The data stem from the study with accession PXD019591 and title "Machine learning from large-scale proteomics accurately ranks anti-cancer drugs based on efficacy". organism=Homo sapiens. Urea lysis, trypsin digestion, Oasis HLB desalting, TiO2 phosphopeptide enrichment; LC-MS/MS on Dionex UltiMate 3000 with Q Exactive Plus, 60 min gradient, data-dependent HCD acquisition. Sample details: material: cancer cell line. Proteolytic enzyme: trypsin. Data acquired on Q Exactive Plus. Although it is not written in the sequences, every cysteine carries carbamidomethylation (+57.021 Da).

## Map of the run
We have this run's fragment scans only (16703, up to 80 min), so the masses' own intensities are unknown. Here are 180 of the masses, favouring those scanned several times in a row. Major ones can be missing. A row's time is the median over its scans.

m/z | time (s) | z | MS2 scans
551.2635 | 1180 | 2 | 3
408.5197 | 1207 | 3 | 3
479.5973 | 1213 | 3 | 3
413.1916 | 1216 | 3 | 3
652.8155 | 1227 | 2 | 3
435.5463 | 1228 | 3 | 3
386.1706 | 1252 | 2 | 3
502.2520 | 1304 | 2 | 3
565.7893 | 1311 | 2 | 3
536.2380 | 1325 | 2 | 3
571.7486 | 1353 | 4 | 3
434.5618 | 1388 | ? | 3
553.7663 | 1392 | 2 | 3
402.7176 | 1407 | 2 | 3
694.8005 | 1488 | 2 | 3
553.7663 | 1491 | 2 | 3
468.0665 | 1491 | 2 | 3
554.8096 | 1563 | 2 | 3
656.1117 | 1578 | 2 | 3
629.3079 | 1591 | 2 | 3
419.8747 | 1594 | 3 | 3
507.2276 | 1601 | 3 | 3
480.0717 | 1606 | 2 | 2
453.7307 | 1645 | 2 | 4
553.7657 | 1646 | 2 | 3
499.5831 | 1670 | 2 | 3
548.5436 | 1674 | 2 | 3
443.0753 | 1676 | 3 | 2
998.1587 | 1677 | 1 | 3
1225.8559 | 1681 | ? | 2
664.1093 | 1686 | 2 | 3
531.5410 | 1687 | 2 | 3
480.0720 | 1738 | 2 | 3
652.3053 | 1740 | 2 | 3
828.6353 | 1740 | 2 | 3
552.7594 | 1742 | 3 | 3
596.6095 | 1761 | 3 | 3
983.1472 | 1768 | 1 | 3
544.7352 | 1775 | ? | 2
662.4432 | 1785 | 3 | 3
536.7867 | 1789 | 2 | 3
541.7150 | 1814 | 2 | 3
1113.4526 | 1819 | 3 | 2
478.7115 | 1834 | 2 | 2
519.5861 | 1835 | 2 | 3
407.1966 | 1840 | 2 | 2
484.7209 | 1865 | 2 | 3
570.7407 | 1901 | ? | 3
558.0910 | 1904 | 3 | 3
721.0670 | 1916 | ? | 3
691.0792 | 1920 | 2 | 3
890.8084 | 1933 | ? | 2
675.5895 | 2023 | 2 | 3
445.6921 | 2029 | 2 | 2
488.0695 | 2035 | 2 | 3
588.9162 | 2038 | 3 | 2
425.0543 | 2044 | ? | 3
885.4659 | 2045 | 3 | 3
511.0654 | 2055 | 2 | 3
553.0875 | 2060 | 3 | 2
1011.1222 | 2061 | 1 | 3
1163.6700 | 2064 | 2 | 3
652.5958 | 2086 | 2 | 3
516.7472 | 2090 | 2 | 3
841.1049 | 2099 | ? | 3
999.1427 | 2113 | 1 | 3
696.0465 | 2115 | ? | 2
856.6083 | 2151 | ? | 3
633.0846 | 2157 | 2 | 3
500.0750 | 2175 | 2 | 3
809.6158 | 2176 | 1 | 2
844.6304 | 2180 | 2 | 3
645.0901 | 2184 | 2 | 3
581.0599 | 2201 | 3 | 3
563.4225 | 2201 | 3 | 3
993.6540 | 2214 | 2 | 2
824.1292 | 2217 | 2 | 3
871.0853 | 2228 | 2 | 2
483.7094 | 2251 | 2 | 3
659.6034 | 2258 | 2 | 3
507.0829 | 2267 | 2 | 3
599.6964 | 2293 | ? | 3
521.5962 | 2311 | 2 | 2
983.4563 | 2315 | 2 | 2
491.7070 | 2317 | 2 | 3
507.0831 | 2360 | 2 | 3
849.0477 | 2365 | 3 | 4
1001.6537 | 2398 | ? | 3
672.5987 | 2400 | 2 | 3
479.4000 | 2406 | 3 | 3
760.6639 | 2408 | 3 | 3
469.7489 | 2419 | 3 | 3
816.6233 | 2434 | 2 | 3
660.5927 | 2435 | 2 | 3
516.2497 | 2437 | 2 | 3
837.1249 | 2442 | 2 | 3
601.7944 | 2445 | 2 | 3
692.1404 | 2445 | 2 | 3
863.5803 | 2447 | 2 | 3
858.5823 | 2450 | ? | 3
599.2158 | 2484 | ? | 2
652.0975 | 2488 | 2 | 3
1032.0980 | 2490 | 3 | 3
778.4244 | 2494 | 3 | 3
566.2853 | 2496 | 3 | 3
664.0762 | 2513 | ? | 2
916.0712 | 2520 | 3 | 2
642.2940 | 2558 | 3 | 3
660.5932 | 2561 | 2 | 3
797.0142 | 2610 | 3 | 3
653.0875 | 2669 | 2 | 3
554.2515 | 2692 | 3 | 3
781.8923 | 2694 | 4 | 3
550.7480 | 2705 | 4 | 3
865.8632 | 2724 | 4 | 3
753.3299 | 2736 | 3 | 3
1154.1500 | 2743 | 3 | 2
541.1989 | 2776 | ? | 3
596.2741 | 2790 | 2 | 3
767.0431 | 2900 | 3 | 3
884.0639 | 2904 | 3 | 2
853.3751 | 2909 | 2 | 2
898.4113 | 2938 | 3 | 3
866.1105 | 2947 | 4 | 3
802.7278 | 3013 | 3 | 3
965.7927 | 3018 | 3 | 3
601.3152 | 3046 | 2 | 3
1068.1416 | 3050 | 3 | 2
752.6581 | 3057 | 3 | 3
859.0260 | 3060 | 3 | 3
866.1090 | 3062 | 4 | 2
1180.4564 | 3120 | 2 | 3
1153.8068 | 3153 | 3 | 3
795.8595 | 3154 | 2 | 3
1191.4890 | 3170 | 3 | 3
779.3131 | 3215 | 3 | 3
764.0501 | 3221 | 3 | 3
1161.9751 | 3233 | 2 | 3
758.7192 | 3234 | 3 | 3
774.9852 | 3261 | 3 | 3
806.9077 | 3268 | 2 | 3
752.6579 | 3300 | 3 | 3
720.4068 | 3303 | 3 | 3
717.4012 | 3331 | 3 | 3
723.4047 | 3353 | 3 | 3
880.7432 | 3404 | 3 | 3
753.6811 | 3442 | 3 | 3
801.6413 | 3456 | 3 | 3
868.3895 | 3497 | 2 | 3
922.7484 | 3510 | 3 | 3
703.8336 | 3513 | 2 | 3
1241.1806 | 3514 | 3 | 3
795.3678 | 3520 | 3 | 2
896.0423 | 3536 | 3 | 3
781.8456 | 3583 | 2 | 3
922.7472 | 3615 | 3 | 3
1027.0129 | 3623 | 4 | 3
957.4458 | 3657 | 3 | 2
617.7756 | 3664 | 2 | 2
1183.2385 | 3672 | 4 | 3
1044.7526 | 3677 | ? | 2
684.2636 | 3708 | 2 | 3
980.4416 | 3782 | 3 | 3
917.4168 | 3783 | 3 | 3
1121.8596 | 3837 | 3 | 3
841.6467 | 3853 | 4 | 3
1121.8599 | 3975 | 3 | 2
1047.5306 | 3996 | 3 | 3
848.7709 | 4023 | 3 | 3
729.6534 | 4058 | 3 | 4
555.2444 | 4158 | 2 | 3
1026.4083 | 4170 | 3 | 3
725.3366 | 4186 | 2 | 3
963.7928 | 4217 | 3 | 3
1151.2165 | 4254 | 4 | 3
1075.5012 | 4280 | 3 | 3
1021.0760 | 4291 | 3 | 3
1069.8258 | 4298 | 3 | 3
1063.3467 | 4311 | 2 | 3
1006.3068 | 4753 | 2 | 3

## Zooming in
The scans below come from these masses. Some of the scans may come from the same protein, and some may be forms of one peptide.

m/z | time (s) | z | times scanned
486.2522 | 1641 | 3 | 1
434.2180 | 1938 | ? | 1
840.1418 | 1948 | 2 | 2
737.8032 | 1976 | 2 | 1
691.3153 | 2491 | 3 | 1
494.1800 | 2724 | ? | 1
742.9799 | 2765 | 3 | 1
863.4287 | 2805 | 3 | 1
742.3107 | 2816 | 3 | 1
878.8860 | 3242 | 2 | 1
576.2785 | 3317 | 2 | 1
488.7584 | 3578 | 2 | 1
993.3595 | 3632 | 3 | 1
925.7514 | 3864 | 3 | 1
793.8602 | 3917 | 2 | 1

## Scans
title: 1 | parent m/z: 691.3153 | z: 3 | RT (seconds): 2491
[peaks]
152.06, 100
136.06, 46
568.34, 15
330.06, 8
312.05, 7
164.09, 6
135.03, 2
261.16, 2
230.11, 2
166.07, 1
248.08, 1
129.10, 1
ID: QTSIQSPSSYGNSS(ph)PPLNK, very weak; or QTSIQS(ph)PSSYGNSSPPLNK, very weak; or QTSIQSPSSYGNS(ph)SPPLNK, very weak
Too few site-determining ions to place the modification firmly.
Protein: Tumor protein 63 (TP63, Q9H3D4), if the peptide is right
Explained peaks (first sequence): y5 (568.34) | y2 (261.16) | b2 (230.11) | y1-H2O (129.10)

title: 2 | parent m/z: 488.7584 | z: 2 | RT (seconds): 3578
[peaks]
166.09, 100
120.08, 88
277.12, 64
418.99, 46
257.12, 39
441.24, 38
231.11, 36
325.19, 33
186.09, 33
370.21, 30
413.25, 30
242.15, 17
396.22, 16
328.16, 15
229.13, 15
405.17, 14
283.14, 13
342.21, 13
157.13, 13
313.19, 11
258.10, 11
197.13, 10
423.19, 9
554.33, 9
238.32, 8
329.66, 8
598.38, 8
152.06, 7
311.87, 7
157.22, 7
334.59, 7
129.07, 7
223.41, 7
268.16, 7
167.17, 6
ID: no confident match

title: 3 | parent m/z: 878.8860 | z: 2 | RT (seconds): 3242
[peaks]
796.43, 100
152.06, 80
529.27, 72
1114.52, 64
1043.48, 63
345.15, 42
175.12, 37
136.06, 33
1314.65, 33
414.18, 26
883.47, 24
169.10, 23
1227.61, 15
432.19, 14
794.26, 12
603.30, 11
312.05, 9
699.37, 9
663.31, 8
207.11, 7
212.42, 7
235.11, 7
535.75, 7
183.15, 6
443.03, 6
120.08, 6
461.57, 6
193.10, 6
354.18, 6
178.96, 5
ID: S(ph)FQSLACSPGLPAADR, strong
Protein: PDZ and LIM domain protein 2 (PDLIM2, Q96JY6)
Explained peaks: y8 (796.43) | y5 (529.27) | y11 (1114.52) | y10 (1043.48) | b3-H3PO4 (345.15) | y1 (175.12) | y13 (1314.65) | y9 (883.47) | int(PA) (169.10) | y12 (1227.61) | b4-H3PO4 (432.19) | y7 (699.37) | immonium F (120.08)

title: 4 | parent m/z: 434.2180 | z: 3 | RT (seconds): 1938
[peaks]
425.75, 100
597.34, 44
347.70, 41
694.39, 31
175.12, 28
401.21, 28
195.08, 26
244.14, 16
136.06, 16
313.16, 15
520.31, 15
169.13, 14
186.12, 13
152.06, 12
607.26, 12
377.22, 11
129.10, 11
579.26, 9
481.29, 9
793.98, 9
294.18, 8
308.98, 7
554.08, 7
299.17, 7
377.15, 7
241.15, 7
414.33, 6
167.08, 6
ID: RSS(ph)PVPPVPER, strong
Protein: Protein FAM83H (FAM83H, Q6ZRV2)
Explained peaks: y5 (597.34) | y6++ (347.70) | y6 (694.39) | y1 (175.12) | y3 (401.21) | b2 (244.14) | b3-H3PO4 (313.16) | b5 (607.26) | int(PVP) (294.18) | y5++ (299.17)

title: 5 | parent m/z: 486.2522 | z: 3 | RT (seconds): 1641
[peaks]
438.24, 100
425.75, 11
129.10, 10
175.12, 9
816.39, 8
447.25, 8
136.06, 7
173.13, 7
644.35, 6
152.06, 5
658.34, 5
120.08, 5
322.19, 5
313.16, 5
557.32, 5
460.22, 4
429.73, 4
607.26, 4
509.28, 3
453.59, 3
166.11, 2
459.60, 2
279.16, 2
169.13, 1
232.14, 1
Against scan 4, the neutral mass is about 156.10 Da heavier. Shared peaks include that scan's b5 and y1. Shifted by that mass, divided by the ion's charge: that scan's y3 to 557.32 (y4 here), y6++ to 425.75 (y7++ here).
ID: RSS(ph)PVPPVPERR, moderate; or RS(ph)SPVPPVPERR, very weak
Too few site-determining ions to place the modification firmly.
Protein: Protein FAM83H (FAM83H, Q6ZRV2)
Explained peaks (first sequence): y7++ (425.75) | y1 (175.12) | b3-H3PO4 (313.16) | y4 (557.32) | b5 (607.26) | b5-H3PO4 (509.28) | precursor-H3PO4+++ (453.59) | y2++ (166.11) | y4++ (279.16)

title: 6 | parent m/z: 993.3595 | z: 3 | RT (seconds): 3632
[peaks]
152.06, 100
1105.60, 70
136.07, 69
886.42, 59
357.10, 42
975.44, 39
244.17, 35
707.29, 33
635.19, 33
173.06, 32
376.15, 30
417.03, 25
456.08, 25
ID: DGDS(ph)YDPYDFSDTEEEM(ox)PQVHT(ph)PK, weak; or DGDSYDPYDFS(ph)DTEEEM(ox)PQVHT(ph)PK, very weak
Too few site-determining ions to place the modification firmly.
Protein: DNA replication licensing factor MCM3 (MCM3, P25205), if the peptide is right
Explained peaks (first sequence): y7 (886.42) | b4-H3PO4 (357.10) | y2 (244.17) | b6-H3PO4 (635.19) | b2 (173.06) | int(YDP) (376.15)

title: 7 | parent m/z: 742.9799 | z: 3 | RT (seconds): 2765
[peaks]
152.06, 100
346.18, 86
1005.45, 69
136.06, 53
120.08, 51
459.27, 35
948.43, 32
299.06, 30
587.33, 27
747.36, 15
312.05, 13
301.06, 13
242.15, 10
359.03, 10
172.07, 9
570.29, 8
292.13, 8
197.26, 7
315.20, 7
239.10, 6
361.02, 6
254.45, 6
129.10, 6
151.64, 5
ID: LQS(ph)SSASYGGGFGGGSCQLGGGR, very weak; or LQSS(ph)SASYGGGFGGGSCQLGGGR, very weak; or LQSSSAS(ph)YGGGFGGGSCQLGGGR, very weak; or LQSSS(ph)ASYGGGFGGGSCQLGGGR, very weak
Too few site-determining ions to place the modification firmly.
Protein: Keratin, type I cytoskeletal 13 (KRT13, P13646) (or a close relative), a common contaminant, if the peptide is right
Explained peaks (first sequence): y4 (346.18) | y11 (1005.45) | immonium F (120.08) | y5 (459.27) | y10 (948.43) | y6 (587.33) | y7 (747.36) | b2 (242.15) | int(GGG) (172.07) | y6-NH3 (570.29)

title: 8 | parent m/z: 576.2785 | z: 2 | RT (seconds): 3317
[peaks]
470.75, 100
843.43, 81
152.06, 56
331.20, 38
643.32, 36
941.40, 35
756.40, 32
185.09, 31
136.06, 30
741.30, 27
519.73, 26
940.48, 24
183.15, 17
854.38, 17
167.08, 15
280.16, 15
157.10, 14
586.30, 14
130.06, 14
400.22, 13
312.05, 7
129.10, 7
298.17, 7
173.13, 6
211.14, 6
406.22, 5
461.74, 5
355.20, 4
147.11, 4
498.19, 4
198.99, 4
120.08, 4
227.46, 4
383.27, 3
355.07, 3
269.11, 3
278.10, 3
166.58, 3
ID: IPSLGWS(ph)PSK, very strong
Protein: Protein AHNAK2 (AHNAK2, Q8IVF2)
Explained peaks: y9-H3PO4++ (470.75) | y8-H3PO4 (843.43) | y3 (331.20) | y6-H3PO4 (643.32) | y8 (941.40) | y7-H3PO4 (756.40) | int(PS) (185.09) | y6 (741.30) | y9++ (519.73) | y9-H3PO4 (940.48) | a2 (183.15) | y7 (854.38) | int(PS-H2O) (167.08) | b3-H2O (280.16) | int(PS-CO) (157.10) | y5-H3PO4 (586.30) | y4-H3PO4 (400.22) | y1-H2O (129.10) | b3 (298.17) | b2 (211.14) | int(PSLG) (355.20) | y1 (147.11) | y4 (498.19)

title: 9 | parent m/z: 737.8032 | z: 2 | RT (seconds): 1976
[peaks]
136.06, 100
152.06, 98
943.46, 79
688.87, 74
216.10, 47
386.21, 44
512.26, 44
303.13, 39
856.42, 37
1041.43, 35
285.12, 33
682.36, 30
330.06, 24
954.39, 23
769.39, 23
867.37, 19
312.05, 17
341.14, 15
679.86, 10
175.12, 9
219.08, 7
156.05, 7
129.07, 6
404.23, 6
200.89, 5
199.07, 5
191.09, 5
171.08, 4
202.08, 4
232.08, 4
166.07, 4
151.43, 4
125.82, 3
ID: TNSMSSSGLGS(ph)PNR, very strong
Protein: CCR4-NOT transcription complex subunit 2 (CNOT2, Q9NZN8)
Explained peaks: y10-H3PO4 (943.46) | b2 (216.10) | y3 (386.21) | y5-H3PO4 (512.26) | b3 (303.13) | y9-H3PO4 (856.42) | y10 (1041.43) | b3-H2O (285.12) | y7-H3PO4 (682.36) | y9 (954.39) | y8-H3PO4 (769.39) | y8 (867.37) | y1 (175.12) | int(SM) (219.08) | b2-NH3 (199.07) | int(SM-CO) (191.09) | int(NS) (202.08)

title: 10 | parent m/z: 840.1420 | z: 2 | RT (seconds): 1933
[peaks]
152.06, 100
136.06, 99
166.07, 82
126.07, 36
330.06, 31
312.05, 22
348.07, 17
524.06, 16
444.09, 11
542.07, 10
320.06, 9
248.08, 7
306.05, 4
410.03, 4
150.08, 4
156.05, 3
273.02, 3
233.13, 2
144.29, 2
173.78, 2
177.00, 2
ID: unidentified

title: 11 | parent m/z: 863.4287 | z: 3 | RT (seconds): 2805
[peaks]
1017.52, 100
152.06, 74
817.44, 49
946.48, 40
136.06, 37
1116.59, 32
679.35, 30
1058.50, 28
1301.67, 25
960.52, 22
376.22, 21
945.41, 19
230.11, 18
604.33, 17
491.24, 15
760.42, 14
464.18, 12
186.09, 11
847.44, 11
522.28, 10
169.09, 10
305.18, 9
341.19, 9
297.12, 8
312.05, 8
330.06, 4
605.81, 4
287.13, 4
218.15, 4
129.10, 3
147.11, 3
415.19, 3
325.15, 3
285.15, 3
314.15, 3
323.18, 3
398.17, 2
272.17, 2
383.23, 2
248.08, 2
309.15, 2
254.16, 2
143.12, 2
ID: SPRPTS(ph)APAITQGQVAEGGVLDASAK, weak; or SPRPT(ph)SAPAITQGQVAEGGVLDASAK, very weak; or S(ph)PRPTSAPAITQGQVAEGGVLDASAK, very weak
Too few site-determining ions to place the modification firmly.
Protein: Protein 4.1 (EPB41, P11171)
Explained peaks (first sequence): y11 (1017.52) | y9 (817.44) | y10 (946.48) | y12 (1116.59) | b7-H3PO4 (679.35) | b10 (1058.50) | y14 (1301.67) | b10-H3PO4 (960.52) | y4 (376.22) | b9 (945.41) | int(TQ) (230.11) | y6 (604.33) | y5 (491.24) | y8 (760.42) | int(QG) (186.09) | b9-H3PO4 (847.44) | y3 (305.18) | b3 (341.19) | int(TQG) (287.13) | y2 (218.15) | y1-H2O (129.10) | y1 (147.11) | int(TQGQ) (415.19) | int(GQV) (285.15) | int(QGQ) (314.15) | b3-H2O (323.18) | int(PAIT) (383.23) | int(PR) (254.16)

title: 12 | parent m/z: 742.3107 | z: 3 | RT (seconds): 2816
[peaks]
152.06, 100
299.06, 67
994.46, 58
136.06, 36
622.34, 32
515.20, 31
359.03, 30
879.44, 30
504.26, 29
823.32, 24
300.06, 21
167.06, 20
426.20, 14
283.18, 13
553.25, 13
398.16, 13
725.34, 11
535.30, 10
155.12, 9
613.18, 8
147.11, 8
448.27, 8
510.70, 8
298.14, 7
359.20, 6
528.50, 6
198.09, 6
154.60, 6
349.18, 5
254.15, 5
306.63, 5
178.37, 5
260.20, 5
ID: DCRT(ph)PLGAS(ph)LDEQSSSTLK, very strong
Protein: Protein ITPRID2 (ITPRID2, P28290)
Explained peaks: y9 (994.46) | y6 (622.34) | b4-H3PO4 (515.20) | y8 (879.44) | b6 (823.32) | b6-H3PO4 (725.34) | y5 (535.30) | b4 (613.18) | y1 (147.11) | y4 (448.27) | b9-H3PO4++ (510.70) | b5-H3PO4++ (306.63) | y2 (260.20)

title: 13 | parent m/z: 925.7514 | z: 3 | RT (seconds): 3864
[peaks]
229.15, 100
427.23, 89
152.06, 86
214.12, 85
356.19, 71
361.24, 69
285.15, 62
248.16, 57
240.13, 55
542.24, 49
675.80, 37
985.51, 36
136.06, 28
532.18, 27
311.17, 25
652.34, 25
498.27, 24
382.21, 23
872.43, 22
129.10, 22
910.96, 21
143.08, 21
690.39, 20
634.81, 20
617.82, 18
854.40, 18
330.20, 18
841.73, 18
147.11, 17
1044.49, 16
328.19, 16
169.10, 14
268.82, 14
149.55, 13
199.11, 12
ID: AAAAAAAATMALAAPSS(ph)PTPES(ph)PTM(ox)LTK, very weak; or AAAAAAAATMALAAPSSPT(ph)PES(ph)PTM(ox)LTK, very weak; or AAAAAAAATMALAAPS(ph)SPTPES(ph)PTM(ox)LTK, very weak; or AAAAAAAATMALAAPSS(ph)PT(ph)PESPTM(ox)LTK, very weak
Too few site-determining ions to place the modification firmly.
Protein: Inner centromere protein (INCENP, Q9NQS7), if the peptide is right
Explained peaks (first sequence): b6 (427.23) | b3 (214.12) | b5 (356.19) | y3 (361.24) | b4 (285.15) | y2 (248.16) | int(AAP) (240.13) | b12 (985.51) | b9-H2O (652.34) | b7 (498.27) | y1-H2O (129.10) | b2 (143.08) | y1 (147.11) | a5 (328.19) | int(AP) (169.10) | int(PT) (199.11)

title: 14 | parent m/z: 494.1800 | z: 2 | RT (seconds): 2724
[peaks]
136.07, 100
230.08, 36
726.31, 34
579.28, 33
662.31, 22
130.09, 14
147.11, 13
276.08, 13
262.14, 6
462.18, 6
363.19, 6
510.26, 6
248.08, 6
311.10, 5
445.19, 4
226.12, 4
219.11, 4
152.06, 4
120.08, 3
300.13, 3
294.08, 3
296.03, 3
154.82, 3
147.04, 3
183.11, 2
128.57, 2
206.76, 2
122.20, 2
ID: YM(ox)S(ph)FTDK, very strong
Protein: Serine/threonine-protein kinase PAK 1 (PAK1, Q13153)
Explained peaks: immonium Y (136.07) | y6-H3PO4 (726.31) | y5-H3PO4 (579.28) | y1-NH3 (130.09) | y1 (147.11) | y2 (262.14) | precursor-CH4SO++ (462.18) | y3 (363.19) | y4 (510.26) | b2 (311.10) | precursor-H3PO4++ (445.19) | immonium F (120.08)

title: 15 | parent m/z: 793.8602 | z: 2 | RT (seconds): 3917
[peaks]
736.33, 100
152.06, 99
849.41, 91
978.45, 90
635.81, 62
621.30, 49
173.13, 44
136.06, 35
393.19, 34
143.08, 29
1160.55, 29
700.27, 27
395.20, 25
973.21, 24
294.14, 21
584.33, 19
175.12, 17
ID: TVQS(ph)LEIDLDSMR, very strong
Protein: Keratin, type I cytoskeletal 18 (KRT18, P05783) (or a close relative)
Explained peaks: y6 (736.33) | y7 (849.41) | y8 (978.45) | y5 (621.30) | a2 (173.13) | y3 (393.19) | y10-H3PO4 (1160.55) | y1 (175.12)

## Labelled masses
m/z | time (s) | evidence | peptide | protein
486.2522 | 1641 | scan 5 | RSS(ph)PVPPVPERR (site uncertain) | FAM83H
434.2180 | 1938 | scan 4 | RSS(ph)PVPPVPER | FAM83H
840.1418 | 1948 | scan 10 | unknown | -
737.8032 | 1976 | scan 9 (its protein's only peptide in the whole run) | TNSMSSSGLGS(ph)PNR | CNOT2 (rests on one peptide)
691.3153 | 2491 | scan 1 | QTSIQSPSSYGNSS(ph)PPLNK (only a guess) | TP63, if the peptide is right
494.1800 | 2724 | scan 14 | YM(ox)S(ph)FTDK | PAK1
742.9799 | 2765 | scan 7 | LQS(ph)SSASYGGGFGGGSCQLGGGR (only a guess) | KRT13 (or a close relative), a contaminant, if the peptide is right
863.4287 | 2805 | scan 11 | SPRPTS(ph)APAITQGQVAEGGVLDASAK (site uncertain) | EPB41
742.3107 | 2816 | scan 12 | DCRT(ph)PLGAS(ph)LDEQSSSTLK | ITPRID2
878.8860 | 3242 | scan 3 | S(ph)FQSLACSPGLPAADR | PDLIM2
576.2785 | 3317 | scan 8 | IPSLGWS(ph)PSK | AHNAK2
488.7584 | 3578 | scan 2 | unknown | -
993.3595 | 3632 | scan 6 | DGDS(ph)YDPYDFSDTEEEM(ox)PQVHT(ph)PK (only a guess) | MCM3, if the peptide is right
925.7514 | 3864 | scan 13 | AAAAAAAATMALAAPSS(ph)PTPES(ph)PTM(ox)LTK (only a guess) | INCENP, if the peptide is right
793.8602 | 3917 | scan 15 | TVQS(ph)LEIDLDSMR | KRT18 (or a close relative)

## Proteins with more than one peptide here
- Scans 4 and 5: 2 peptides of Protein FAM83H (FAM83H, Q6ZRV2). These scans cover residues 923-934 of its 1179 residues.